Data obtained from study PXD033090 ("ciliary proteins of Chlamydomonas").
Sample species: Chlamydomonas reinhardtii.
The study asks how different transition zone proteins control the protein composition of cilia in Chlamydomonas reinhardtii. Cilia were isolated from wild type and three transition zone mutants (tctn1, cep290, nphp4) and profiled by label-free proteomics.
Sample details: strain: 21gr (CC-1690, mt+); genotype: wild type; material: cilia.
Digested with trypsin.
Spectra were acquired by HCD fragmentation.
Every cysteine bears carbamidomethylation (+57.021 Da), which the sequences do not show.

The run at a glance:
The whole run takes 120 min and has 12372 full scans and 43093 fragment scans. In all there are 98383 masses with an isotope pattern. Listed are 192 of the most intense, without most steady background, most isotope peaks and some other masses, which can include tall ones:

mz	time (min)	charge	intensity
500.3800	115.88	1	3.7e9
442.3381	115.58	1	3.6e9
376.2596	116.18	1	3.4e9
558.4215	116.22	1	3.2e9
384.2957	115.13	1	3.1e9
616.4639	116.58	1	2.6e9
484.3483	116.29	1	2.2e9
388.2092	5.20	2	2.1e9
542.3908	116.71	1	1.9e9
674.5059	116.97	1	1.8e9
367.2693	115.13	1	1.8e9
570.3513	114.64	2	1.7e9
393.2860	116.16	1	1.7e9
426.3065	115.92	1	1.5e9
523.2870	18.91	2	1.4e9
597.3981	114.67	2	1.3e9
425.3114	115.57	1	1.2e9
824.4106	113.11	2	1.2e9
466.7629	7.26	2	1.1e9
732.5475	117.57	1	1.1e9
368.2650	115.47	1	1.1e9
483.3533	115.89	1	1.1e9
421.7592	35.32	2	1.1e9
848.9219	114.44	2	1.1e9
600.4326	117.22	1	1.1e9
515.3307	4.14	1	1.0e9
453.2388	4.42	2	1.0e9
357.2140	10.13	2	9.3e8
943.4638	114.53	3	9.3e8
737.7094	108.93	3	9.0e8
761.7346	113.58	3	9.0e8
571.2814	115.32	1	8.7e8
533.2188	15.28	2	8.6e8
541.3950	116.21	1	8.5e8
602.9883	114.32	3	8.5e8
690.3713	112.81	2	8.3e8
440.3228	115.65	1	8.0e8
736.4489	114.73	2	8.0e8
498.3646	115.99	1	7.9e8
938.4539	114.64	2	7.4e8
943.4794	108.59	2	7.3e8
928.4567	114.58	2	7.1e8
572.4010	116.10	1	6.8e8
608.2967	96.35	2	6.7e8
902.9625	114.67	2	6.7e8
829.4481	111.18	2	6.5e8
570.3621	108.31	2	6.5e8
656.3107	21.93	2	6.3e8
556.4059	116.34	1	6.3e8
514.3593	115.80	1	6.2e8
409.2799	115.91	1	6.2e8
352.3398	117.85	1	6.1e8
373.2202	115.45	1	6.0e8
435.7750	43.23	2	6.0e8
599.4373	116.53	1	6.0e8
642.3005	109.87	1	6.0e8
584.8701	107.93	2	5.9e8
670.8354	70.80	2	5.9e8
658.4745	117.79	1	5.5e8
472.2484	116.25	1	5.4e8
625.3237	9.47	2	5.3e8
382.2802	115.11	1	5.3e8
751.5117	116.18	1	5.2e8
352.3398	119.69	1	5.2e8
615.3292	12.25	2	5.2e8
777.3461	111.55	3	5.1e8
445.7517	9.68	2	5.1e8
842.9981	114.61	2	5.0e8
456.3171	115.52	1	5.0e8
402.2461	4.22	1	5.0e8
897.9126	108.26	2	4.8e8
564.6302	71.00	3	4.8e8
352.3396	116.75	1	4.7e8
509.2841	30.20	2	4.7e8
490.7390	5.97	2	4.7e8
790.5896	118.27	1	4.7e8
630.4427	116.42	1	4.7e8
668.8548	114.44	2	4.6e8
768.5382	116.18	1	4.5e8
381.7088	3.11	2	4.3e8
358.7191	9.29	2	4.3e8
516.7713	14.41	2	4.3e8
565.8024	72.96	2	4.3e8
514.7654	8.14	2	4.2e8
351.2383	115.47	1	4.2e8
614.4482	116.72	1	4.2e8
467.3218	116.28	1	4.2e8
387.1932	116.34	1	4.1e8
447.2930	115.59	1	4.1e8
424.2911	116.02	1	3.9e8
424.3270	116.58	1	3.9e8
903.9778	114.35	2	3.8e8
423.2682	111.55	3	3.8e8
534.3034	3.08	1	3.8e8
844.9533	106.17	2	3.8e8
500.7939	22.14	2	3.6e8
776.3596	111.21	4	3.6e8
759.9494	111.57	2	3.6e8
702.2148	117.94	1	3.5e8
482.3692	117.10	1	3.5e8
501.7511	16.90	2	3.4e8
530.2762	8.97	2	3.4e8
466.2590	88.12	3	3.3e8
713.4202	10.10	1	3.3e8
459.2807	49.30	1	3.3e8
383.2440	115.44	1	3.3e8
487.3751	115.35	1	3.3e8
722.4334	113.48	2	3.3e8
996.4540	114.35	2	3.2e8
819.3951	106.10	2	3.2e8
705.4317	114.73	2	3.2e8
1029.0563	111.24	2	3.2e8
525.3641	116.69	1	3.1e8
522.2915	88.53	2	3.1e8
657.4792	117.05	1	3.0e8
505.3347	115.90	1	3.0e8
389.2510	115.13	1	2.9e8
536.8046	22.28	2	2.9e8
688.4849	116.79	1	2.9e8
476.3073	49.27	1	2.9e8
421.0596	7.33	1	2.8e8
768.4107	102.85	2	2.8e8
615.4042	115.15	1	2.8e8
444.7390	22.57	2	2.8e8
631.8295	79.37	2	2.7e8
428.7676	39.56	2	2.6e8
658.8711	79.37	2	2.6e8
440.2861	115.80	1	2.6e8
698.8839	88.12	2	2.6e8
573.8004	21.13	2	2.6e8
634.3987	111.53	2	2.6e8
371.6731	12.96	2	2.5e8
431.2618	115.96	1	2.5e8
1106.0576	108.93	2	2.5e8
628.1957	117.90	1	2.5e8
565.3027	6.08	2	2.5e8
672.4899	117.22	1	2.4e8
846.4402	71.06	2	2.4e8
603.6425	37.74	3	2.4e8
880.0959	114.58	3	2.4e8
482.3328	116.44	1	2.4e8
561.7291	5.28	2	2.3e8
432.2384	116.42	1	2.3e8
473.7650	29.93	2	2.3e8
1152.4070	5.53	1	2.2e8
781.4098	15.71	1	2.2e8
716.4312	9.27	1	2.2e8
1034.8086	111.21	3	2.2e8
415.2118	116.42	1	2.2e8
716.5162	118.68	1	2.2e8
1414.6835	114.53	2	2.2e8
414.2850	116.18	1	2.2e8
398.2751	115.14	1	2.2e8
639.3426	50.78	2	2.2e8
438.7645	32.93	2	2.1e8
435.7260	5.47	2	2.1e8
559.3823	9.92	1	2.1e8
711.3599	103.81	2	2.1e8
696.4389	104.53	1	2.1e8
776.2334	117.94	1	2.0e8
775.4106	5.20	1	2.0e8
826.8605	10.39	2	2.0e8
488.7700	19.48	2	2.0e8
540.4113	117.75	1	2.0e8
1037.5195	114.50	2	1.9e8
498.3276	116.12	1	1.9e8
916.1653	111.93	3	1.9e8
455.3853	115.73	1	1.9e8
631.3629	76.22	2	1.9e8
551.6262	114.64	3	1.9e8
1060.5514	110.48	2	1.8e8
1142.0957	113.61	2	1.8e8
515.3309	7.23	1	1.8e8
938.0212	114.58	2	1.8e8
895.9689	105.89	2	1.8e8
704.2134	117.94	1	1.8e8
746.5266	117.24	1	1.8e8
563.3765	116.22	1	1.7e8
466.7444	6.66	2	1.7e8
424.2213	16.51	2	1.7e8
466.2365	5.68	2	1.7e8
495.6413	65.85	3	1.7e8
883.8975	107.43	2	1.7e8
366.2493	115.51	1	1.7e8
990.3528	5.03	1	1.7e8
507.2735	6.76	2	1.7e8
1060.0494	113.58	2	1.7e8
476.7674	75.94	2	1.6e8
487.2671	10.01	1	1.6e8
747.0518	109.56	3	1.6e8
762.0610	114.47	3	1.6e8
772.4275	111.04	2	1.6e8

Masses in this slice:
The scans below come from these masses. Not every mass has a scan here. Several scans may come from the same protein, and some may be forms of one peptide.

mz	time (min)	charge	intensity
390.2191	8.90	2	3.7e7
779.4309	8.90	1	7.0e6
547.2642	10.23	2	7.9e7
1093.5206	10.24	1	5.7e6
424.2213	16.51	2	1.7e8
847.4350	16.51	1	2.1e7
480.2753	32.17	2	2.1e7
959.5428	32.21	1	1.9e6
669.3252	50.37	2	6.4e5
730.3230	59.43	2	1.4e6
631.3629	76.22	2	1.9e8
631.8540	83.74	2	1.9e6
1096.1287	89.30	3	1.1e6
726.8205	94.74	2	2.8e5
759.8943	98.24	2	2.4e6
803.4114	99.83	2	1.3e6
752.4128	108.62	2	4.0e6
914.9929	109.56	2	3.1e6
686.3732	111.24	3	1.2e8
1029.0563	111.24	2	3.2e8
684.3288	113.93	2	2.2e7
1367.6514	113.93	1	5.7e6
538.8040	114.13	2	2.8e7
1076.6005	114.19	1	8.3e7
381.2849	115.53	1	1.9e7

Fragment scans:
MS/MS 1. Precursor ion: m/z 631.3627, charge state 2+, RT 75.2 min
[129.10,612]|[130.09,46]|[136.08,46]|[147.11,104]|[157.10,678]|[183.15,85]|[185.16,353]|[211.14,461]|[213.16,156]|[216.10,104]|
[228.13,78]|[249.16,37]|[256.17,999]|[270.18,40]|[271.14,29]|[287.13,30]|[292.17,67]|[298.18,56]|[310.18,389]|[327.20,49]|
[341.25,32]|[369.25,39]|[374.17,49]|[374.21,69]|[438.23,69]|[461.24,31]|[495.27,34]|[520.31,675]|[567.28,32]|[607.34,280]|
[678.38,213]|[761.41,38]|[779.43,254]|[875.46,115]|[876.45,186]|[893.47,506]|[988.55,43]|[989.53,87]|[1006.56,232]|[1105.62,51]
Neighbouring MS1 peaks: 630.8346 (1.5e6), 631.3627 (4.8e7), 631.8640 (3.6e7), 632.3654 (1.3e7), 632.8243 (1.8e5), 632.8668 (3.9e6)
Identified fragments: {"a2": 129.10, "y1-NH3": 130.09, "imm(Y)": 136.08, "y1": 147.11, "b2": 157.10, "PI-CO internal": 183.15, "VL-CO internal": 185.16, "PI internal": 211.14, "VL internal": 213.16, "NT internal": 216.10, "LN internal": 228.13, "b3": 256.17, "NTA internal": 287.13, "y2-H2O": 292.17, "SPI internal": 298.18, "y2": 310.18, "VLN internal": 327.20, "NTAS internal": 374.17, "PIY internal": 374.21, "y8-H2O++": 438.23, "SPIY internal": 461.24, "y9-NH3++": 495.27, "y4": 520.31, "y5": 607.34, "y6": 678.38, "y7-H2O": 761.41, "y7": 779.43, "y8-H2O": 875.46, "y8-NH3": 876.45, "y8": 893.47, "y9-H2O": 988.55, "y9-NH3": 989.53, "y9": 1006.56, "y10": 1105.62}
First choice: GVVLNTASPIYK
Probability correct: 99%
Close rivals: nothing close
From: Uncharacterized protein (CHLRE_09g392867v5, A0A2K3DCH9)

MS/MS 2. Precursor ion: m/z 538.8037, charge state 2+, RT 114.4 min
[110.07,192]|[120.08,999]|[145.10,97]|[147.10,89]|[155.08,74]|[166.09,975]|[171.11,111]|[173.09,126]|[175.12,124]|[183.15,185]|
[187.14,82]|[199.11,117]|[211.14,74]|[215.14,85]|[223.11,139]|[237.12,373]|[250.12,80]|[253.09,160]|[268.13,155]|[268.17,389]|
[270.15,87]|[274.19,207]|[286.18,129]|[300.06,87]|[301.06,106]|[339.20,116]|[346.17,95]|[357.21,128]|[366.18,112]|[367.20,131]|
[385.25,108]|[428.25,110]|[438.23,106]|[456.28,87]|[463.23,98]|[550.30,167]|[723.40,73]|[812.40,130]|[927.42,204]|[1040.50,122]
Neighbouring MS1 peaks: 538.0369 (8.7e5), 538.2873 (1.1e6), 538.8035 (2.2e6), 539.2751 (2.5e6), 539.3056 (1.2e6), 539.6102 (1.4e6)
Identified fragments: {"imm(F)": 120.08, "a2": 145.10, "b2-H2O": 155.08, "y1": 166.09, "VA internal": 171.11, "b2": 173.09, "TL-CO internal": 187.14, "PT internal": 199.11, "TL internal": 215.14, "y2": 237.12, "b3-H2O": 268.17, "APT internal": 270.15, "b3": 286.18, "b5": 456.28, "b8-H2O": 723.40}
First choice: ATLVAPTSVAF
Probability correct: 99%
Close rivals: nothing close
From: Uncharacterized protein (CHLRE_09g392867v5, A0A2K3DCH9)

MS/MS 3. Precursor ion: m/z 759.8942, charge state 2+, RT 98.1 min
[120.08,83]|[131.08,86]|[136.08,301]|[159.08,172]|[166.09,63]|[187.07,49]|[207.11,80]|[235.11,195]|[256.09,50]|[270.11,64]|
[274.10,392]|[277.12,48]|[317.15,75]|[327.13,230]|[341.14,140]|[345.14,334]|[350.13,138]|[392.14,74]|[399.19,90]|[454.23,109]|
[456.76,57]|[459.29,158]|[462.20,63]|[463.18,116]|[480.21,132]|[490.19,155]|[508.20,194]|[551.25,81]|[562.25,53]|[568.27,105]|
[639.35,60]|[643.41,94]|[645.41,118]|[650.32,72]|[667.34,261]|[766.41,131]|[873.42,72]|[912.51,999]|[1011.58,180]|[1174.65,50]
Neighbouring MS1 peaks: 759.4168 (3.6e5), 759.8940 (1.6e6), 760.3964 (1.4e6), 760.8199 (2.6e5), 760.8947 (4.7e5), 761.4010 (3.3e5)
Identified fragments: {"a2": 131.08, "imm(Y)": 136.08, "b2": 159.08, "AD internal": 187.07, "AY-CO internal": 207.11, "AY internal": 235.11, "b3-H2O": 256.09, "PGD internal": 270.11, "b3": 274.10, "a4": 317.15, "b4-H2O": 327.13, "PGDA internal": 341.14, "b4": 345.14, "DAY internal": 350.13, "PGDAI internal": 454.23, "y9++": 456.76, "y4": 459.29, "a5": 480.21, "b5-H2O": 490.19, "b5": 508.20, "PGDAIN internal": 568.27, "y6": 643.41, "y9": 912.51, "y10": 1011.58, "y11": 1174.65}
First choice: SADAYVPGDAINVVK
Probability correct: 99%
Close rivals: nothing close
From: Uncharacterized protein (CHLRE_09g392867v5, A0A2K3DCH9)

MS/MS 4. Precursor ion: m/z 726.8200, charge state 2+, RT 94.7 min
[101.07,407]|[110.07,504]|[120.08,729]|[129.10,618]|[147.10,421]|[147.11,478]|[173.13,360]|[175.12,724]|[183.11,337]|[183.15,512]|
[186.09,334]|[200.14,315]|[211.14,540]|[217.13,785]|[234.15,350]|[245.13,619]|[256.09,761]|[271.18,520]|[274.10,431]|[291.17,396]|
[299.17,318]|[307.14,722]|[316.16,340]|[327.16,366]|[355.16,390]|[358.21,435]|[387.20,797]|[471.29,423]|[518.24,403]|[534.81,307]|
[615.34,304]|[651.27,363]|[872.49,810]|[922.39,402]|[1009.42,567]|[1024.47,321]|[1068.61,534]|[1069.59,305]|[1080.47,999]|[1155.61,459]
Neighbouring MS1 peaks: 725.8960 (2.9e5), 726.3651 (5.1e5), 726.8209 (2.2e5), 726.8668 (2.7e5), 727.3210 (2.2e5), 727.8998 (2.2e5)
Identified fragments: {"y1": 175.12, "b3-H2O": 256.09, "b3": 274.10, "b4-H2O": 355.16, "y3": 387.20, "y4": 518.24, "y7": 922.39, "y8": 1009.42, "y9": 1080.47}
First choice: N[Deamidated]GTVASCMLMPDR
Probability correct: 98%
Close rivals: nothing close
From: Uncharacterized protein (CHLRE_09g392867v5, A0A2K3DCH9)

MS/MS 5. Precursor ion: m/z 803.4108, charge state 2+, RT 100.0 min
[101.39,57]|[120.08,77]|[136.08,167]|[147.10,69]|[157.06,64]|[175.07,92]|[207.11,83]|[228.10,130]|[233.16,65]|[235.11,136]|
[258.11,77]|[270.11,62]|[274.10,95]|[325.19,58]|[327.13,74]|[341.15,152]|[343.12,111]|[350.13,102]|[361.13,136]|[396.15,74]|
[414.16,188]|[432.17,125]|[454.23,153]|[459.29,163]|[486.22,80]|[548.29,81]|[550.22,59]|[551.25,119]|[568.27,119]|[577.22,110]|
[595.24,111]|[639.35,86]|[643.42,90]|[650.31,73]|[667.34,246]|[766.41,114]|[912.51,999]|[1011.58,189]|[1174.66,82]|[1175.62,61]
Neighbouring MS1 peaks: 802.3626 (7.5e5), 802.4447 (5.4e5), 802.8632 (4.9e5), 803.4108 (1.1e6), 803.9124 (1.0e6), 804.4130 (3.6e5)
Against scan 3, this peptide measures about 87.03 Da heavier. Recurring here: scan 3's y4, y6, y9, y10 and y11. Moved by the same mass: scan 3's b3 to 361.13 (b4 here), b4 to 432.17 (b5 here), b5 to 595.24 (b6 here).
Identified fragments: {"imm(Y)": 136.08, "b2-H2O": 157.06, "b2": 175.07, "AY-CO internal": 207.11, "b3-H2O": 228.10, "AY internal": 235.11, "ADA internal": 258.11, "PGD internal": 270.11, "SAD internal": 274.10, "PGDA internal": 341.15, "b4-H2O": 343.12, "DAY internal": 350.13, "b4": 361.13, "b5-H2O": 414.16, "b5": 432.17, "PGDAI internal": 454.23, "y4": 459.29, "PGDAIN internal": 568.27, "b6-H2O": 577.22, "b6": 595.24, "y6": 643.42, "y9": 912.51, "y10": 1011.58, "y11": 1174.66}
First choice: SSADAYVPGDAINVVK
Probability correct: 90%
Close rivals: nothing close
From: Uncharacterized protein (CHLRE_09g392867v5, A0A2K3DCH9)

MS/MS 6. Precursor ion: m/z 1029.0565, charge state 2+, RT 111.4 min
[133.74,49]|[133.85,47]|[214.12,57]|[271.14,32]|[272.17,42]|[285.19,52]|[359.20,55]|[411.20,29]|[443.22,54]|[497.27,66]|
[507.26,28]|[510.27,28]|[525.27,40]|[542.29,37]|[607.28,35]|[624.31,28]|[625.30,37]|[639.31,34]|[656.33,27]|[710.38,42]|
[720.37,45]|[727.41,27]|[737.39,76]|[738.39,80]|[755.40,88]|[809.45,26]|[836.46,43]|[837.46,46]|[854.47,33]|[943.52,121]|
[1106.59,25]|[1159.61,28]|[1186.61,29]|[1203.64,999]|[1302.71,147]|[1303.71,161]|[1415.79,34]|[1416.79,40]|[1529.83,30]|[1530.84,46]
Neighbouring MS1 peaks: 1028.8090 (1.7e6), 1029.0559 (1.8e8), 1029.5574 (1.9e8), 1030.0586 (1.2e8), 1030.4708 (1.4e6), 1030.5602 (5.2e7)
Identified fragments: {"b3": 214.12, "GGVG internal": 271.14, "y2": 272.17, "y3": 359.20, "b7-H2O": 510.27, "b8-H2O": 624.31, "b8-NH3": 625.30, "y7-H2O": 727.41, "b9-H2O": 737.39, "b9": 755.40, "b10-H2O": 836.46, "b10": 854.47, "y9": 943.52, "y10": 1106.59, "y11-NH3": 1186.61, "y11": 1203.64, "y12": 1302.71, "y12 M+1": 1303.71, "y13": 1415.79, "y13 M+1": 1416.79, "y14": 1529.83, "y14 M+1": 1530.84}
First choice: VGGVGGTNLVPYPTATTISPR
Probability correct: 90%
Close rivals: nothing close
From: Uncharacterized protein (CHLRE_09g392867v5, A0A2K3DCH9)

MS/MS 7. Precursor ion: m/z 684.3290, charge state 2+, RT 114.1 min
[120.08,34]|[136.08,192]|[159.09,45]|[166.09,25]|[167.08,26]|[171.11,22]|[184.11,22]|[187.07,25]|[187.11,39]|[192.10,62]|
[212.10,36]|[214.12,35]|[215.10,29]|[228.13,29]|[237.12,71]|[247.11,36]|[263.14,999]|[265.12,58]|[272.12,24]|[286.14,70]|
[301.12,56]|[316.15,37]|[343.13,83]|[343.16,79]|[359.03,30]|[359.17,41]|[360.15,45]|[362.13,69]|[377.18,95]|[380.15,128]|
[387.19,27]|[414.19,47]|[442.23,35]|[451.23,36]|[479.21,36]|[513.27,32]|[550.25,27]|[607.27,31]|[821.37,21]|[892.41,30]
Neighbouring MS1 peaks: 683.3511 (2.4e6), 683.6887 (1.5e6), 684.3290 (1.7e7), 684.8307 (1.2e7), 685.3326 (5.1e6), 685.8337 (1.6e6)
Identified fragments: {"imm(F)": 120.08, "imm(Y)": 136.08, "y1": 166.09, "VA internal": 171.11, "NP-CO internal": 184.11, "DA internal": 187.07, "DV-CO internal": 187.11, "NP internal": 212.10, "VN internal": 214.12, "DV internal": 215.10, "VAG internal": 228.13, "a2": 237.12, "b2-H2O": 247.11, "y2": 263.14, "b2": 265.12, "GVD internal": 272.12, "DVA internal": 286.14, "TDV internal": 316.15, "DVAG internal": 343.16, "y3-H2O": 359.17, "y3-NH3": 360.15, "b3-H2O": 362.13, "y3": 377.18, "b3": 380.15, "TDVA internal": 387.19, "b4": 479.21, "b5": 550.25, "b6": 607.27, "b8": 821.37, "b9": 892.41}
First choice: YTDVAGVDAVNPF
Probability correct: 99%
Close rivals: nothing close
From: Uncharacterized protein (CHLRE_09g392867v5, A0A2K3DCH9)

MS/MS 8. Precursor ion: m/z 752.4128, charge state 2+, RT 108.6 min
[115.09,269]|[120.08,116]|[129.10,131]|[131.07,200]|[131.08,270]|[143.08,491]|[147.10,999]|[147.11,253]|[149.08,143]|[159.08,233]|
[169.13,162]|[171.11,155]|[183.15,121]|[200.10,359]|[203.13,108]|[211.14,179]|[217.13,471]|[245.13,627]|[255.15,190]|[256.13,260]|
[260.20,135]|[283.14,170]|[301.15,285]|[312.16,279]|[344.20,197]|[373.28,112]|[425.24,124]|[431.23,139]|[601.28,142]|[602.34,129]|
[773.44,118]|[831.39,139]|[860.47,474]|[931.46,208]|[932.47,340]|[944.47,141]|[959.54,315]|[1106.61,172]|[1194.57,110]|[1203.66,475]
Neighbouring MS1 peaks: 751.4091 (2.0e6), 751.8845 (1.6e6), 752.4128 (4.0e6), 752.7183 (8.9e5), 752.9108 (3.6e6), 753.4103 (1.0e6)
Identified fragments: {"a2": 115.09, "imm(F)": 120.08, "y1-H2O": 129.10, "b2": 143.08, "y1": 147.11, "b3": 200.10, "GTP internal": 256.13, "y2": 260.20, "b4-H2O": 283.14, "b4": 301.15, "PFV internal": 344.20, "y3": 373.28, "PFVS internal": 431.23, "y11++": 602.34, "y7": 773.44, "y8": 860.47, "y9": 959.54, "y10": 1106.61, "y11": 1203.66}
First choice: AAGTPFVSGDEVLIK
Probability correct: 90%
Close rivals: nothing close
From: Uncharacterized protein (CHLRE_09g392867v5, A0A2K3DCH9)

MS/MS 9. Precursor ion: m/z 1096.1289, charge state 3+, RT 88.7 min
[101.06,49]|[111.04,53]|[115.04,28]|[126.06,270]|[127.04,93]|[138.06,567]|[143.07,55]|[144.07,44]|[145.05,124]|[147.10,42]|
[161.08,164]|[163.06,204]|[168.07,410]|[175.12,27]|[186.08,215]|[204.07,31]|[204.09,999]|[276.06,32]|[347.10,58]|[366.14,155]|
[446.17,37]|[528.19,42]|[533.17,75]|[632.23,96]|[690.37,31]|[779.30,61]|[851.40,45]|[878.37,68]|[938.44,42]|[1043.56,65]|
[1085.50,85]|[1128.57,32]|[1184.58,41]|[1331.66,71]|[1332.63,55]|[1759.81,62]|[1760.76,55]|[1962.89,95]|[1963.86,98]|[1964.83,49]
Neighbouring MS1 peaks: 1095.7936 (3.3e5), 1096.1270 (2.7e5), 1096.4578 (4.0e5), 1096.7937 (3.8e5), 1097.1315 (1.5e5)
Identified fragments: none
First choice: no peptide assigned

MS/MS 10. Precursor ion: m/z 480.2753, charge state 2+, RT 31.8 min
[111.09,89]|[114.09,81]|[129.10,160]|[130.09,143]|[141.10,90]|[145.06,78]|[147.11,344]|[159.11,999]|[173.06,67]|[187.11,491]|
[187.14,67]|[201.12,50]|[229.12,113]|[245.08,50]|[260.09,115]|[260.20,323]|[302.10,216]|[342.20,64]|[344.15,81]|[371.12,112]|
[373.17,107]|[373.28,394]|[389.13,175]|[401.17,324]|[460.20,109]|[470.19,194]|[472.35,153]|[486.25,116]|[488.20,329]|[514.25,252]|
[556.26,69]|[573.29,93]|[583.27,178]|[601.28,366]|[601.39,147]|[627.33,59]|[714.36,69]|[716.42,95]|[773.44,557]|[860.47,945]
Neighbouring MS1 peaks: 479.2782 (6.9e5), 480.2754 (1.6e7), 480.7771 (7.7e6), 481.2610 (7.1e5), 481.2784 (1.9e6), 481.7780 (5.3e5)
Compared with scan 8, this peptide measures about 544.27 Da lighter. The peaks in common include scan 8's y1, y2, y3, y7 and y8.
Identified fragments: {"y1-H2O": 129.10, "y1-NH3": 130.09, "SG internal": 145.06, "y1": 147.11, "a2": 159.11, "GD internal": 173.06, "b2": 187.11, "EV-CO internal": 201.12, "EV internal": 229.12, "DE internal": 245.08, "SGD internal": 260.09, "y2": 260.20, "GDE internal": 302.10, "EVL internal": 342.20, "DEV internal": 344.15, "y3": 373.28, "SGDE internal": 389.13, "GDEV internal": 401.17, "a5": 460.20, "b5-H2O": 470.19, "y4": 472.35, "b5": 488.20, "y5": 601.39, "y6": 716.42, "y7": 773.44, "y8": 860.47}
First choice: VSGDEVLIK
Probability correct: 99%
Close rivals: nothing close
From: Uncharacterized protein (CHLRE_09g392867v5, A0A2K3DCH9)

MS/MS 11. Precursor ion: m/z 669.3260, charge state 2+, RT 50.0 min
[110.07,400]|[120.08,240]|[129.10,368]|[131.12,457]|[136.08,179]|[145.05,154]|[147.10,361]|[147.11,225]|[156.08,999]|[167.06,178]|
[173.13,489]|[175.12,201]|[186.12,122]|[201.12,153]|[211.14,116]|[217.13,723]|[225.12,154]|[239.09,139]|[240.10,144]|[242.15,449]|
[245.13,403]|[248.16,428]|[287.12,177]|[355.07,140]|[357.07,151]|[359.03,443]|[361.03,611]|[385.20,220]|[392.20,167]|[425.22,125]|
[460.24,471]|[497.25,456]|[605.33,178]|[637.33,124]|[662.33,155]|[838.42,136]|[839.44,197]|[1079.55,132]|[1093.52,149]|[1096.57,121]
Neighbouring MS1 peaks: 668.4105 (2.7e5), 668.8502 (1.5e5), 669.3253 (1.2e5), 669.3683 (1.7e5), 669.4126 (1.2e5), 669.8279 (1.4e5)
Identified fragments: {"imm(F)": 120.08, "y1-H2O": 129.10, "y1": 147.11, "a2": 217.13, "b2": 245.13, "y2": 248.16, "y4": 460.24, "y10": 1093.52}
First choice: PFTSCALTPDTK
Probability correct: 70%
Close rivals: nothing close
From: Uncharacterized protein (CHLRE_09g392867v5, A0A2K3DCH9), if the peptide is right

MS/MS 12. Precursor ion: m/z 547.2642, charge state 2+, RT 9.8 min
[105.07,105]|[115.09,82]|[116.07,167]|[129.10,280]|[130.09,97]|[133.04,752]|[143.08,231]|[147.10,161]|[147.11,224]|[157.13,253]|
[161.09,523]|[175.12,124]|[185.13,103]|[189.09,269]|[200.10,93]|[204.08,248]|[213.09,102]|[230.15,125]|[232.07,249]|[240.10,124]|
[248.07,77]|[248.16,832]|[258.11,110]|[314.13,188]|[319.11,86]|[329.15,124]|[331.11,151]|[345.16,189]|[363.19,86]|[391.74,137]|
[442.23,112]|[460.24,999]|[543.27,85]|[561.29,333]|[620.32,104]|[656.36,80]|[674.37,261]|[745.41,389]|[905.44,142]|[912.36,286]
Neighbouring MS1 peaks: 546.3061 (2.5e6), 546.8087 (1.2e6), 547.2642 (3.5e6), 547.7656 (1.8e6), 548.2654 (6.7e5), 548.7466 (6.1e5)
Identified fragments: {"y1-H2O": 129.10, "y1-NH3": 130.09, "imm(C(cam))": 133.04, "y1": 147.11, "AL-CO internal": 157.13, "a2": 161.09, "AL internal": 185.13, "b2": 189.09, "CA-CO internal": 204.08, "PD internal": 213.09, "y2-H2O": 230.15, "CA internal": 232.07, "SC internal": 248.07, "y2": 248.16, "TPD internal": 314.13, "SCA internal": 319.11, "b3-H2O": 331.11, "CAL internal": 345.16, "y3": 363.19, "y4-H2O": 442.23, "y4": 460.24, "y5-H2O": 543.27, "y5": 561.29, "y6-H2O": 656.36, "y6": 674.37, "y7": 745.41, "y8": 905.44}
First choice: TSCALTPDTK
Probability correct: 99%
Close rivals: nothing close
From: Uncharacterized protein (CHLRE_09g392867v5, A0A2K3DCH9)

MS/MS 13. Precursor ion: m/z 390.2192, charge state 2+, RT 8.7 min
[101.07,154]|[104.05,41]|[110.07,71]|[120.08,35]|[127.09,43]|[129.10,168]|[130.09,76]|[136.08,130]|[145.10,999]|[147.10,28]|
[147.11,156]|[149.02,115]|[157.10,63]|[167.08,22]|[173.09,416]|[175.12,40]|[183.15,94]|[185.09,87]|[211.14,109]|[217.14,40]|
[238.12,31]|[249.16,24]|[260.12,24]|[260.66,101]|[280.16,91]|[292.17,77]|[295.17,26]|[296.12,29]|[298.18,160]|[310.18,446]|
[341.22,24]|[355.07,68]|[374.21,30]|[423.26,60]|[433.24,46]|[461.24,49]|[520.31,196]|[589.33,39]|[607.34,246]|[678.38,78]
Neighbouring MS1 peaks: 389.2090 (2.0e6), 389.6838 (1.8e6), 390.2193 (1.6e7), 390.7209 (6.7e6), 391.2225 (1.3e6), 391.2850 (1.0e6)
Relative to scan 1, the neutral mass is about 482.29 Da lighter. Shared peaks include scan 1's y1, y2, y4, y5 and y6.
Identified fragments: {"y1-H2O": 129.10, "y1-NH3": 130.09, "imm(Y)": 136.08, "a2": 145.10, "y1": 147.11, "SP-CO internal": 157.10, "SP-H2O internal": 167.08, "b2": 173.09, "PI-CO internal": 183.15, "SP internal": 185.09, "PI internal": 211.14, "b3": 260.12, "y4++": 260.66, "SPI-H2O internal": 280.16, "y2-H2O": 292.17, "y5-H2O++": 295.17, "SPI internal": 298.18, "y2": 310.18, "PIY internal": 374.21, "y3": 423.26, "SPIY internal": 461.24, "y4": 520.31, "y5-H2O": 589.33, "y5": 607.34, "y6": 678.38}
First choice: TASPIYK
Probability correct: 99%
Close rivals: nothing close
From: Uncharacterized protein (CHLRE_09g392867v5, A0A2K3DCH9)

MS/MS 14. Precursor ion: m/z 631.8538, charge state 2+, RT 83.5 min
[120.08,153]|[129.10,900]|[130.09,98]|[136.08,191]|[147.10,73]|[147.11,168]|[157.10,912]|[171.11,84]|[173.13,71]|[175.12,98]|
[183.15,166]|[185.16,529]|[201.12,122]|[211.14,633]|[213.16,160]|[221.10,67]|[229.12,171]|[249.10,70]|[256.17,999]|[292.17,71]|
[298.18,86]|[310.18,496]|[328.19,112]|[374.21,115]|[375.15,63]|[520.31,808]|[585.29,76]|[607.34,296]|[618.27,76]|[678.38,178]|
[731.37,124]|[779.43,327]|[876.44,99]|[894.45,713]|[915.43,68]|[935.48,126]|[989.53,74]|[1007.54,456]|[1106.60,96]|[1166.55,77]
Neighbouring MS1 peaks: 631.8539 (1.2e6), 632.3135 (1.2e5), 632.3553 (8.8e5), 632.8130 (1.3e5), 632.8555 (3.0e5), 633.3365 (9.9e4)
Compared with scan 1, the neutral mass is about 0.98 Da heavier. The peaks in common include that scan's b2, b3, y1, y2, y4, y5, y6 and y7. Shifted by that mass: that scan's y8 to 894.45, y9 to 1007.54, y10 to 1106.60.
Identified fragments: {"a2": 129.10, "y1-NH3": 130.09, "imm(Y)": 136.08, "y1": 147.11, "b2": 157.10, "PI-CO internal": 183.15, "VL-CO internal": 185.16, "LN[Deamidated]-CO internal": 201.12, "PI internal": 211.14, "VL internal": 213.16, "LN[Deamidated] internal": 229.12, "b3": 256.17, "y2-H2O": 292.17, "SPI internal": 298.18, "y2": 310.18, "VLN[Deamidated] internal": 328.19, "PIY internal": 374.21, "N[Deamidated]TAS internal": 375.15, "y4": 520.31, "y5": 607.34, "y6": 678.38, "y7": 779.43, "y8-H2O": 876.44, "y8": 894.45, "y9-H2O": 989.53, "y9": 1007.54, "y10": 1106.60}
First choice: GVVLN[Deamidated]TASPIYK
Probability correct: 99%
Close rivals: nothing close
From: Uncharacterized protein (CHLRE_09g392867v5, A0A2K3DCH9)

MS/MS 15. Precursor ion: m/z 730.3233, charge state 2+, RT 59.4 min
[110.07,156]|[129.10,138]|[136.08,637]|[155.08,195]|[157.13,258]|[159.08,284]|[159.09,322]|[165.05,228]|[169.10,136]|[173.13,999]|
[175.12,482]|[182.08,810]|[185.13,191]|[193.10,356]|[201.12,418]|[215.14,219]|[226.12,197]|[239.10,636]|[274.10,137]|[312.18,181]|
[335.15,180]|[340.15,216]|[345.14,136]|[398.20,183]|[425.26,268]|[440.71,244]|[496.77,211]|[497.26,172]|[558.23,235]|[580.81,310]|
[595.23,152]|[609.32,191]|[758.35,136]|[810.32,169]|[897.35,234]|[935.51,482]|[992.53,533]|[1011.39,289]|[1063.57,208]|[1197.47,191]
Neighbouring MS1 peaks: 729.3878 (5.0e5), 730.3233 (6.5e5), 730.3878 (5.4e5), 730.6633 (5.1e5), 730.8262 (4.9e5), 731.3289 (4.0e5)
Identified fragments: {"imm(Y)": 136.08, "a2": 173.13, "y1": 182.08, "b2": 201.12, "y2": 239.10, "ASD internal": 274.10, "y3": 340.15, "ASDA internal": 345.14, "b5-H2O": 398.20, "b6-H2O": 558.23, "y6-H2O": 595.23, "b8-H2O": 758.35}
First choice: TVSGACTVASDATGY
Probability correct: 85%
Close rivals: nothing close
From: Uncharacterized protein (CHLRE_09g392867v5, A0A2K3DCH9)

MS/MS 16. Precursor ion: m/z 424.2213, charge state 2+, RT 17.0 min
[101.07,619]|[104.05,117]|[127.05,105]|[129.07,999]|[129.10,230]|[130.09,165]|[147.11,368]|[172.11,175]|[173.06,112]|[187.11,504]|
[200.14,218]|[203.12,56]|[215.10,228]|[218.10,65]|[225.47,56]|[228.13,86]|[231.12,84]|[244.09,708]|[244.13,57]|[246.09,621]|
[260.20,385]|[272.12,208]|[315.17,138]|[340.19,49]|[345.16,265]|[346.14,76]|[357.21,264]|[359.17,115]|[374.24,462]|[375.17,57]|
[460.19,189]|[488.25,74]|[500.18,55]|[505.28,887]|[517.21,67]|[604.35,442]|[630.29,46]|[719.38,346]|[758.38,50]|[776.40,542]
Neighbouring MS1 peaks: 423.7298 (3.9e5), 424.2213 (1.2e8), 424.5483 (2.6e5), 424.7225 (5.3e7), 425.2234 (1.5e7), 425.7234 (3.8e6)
Identified fragments: {"a2": 101.07, "imm(M)": 104.05, "b2": 129.07, "y1-H2O": 129.10, "y1-NH3": 130.09, "y1": 147.11, "GD internal": 173.06, "DV-CO internal": 187.11, "NI-CO internal": 200.14, "VM-CO internal": 203.12, "DV internal": 215.10, "MN-CO internal": 218.10, "NI internal": 228.13, "VM internal": 231.12, "b3": 244.09, "MN internal": 246.09, "y2": 260.20, "GDV internal": 272.12, "VMN internal": 345.16, "DVM internal": 346.14, "y3-NH3": 357.21, "MNI internal": 359.17, "y3": 374.24, "DVMN internal": 460.19, "y4-NH3": 488.25, "y4": 505.28, "y5": 604.35, "y6": 719.38, "y7": 776.40}
First choice: AGDVMNIK
Probability correct: 99%
Close rivals: nothing close
From: Uncharacterized protein (CHLRE_09g392867v5, A0A2K3DCH9)

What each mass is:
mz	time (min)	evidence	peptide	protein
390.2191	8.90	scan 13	TASPIYK	Uncharacterized protein (A0A2K3DCH9)
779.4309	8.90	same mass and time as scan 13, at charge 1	TASPIYK	Uncharacterized protein (A0A2K3DCH9)
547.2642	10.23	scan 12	TSCALTPDTK	Uncharacterized protein (A0A2K3DCH9)
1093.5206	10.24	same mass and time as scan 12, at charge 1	TSCALTPDTK	Uncharacterized protein (A0A2K3DCH9)
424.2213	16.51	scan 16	AGDVMNIK	Uncharacterized protein (A0A2K3DCH9)
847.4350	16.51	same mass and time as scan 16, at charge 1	AGDVMNIK	Uncharacterized protein (A0A2K3DCH9)
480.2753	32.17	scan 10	VSGDEVLIK	Uncharacterized protein (A0A2K3DCH9)
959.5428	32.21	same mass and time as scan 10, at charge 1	VSGDEVLIK	Uncharacterized protein (A0A2K3DCH9)
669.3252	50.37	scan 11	PFTSCALTPDTK (uncertain)	Uncharacterized protein (A0A2K3DCH9), if the peptide is right
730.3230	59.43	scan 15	TVSGACTVASDATGY	Uncharacterized protein (A0A2K3DCH9)
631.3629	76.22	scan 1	GVVLNTASPIYK	Uncharacterized protein (A0A2K3DCH9)
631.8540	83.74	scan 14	GVVLN[Deamidated]TASPIYK	Uncharacterized protein (A0A2K3DCH9)
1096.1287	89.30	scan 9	unassigned	-
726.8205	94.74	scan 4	N[Deamidated]GTVASCMLMPDR	Uncharacterized protein (A0A2K3DCH9)
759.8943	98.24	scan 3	SADAYVPGDAINVVK	Uncharacterized protein (A0A2K3DCH9)
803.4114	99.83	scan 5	SSADAYVPGDAINVVK	Uncharacterized protein (A0A2K3DCH9)
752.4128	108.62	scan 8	AAGTPFVSGDEVLIK	Uncharacterized protein (A0A2K3DCH9)
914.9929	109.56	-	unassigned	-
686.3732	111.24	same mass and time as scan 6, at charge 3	VGGVGGTNLVPYPTATTISPR	Uncharacterized protein (A0A2K3DCH9)
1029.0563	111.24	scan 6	VGGVGGTNLVPYPTATTISPR	Uncharacterized protein (A0A2K3DCH9)
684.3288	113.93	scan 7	YTDVAGVDAVNPF	Uncharacterized protein (A0A2K3DCH9)
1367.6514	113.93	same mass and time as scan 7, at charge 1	YTDVAGVDAVNPF	Uncharacterized protein (A0A2K3DCH9)
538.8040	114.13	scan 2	ATLVAPTSVAF	Uncharacterized protein (A0A2K3DCH9)
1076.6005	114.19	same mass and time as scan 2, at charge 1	ATLVAPTSVAF	Uncharacterized protein (A0A2K3DCH9)
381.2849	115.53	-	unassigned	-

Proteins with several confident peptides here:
- Scans 1, 2, 3, 4, 5, 6, 7, 8, 10, 12, 13, 14, 15 and 16: 13 peptides of Uncharacterized protein (CHLRE_09g392867v5, A0A2K3DCH9). These scans cover residues 3377-3391, 3398-3412, 3504-3519, 3526-3546, 3552-3562, 3585-3627 and 3702-3714 of its 4389 residues. Scan 11 may belong here too.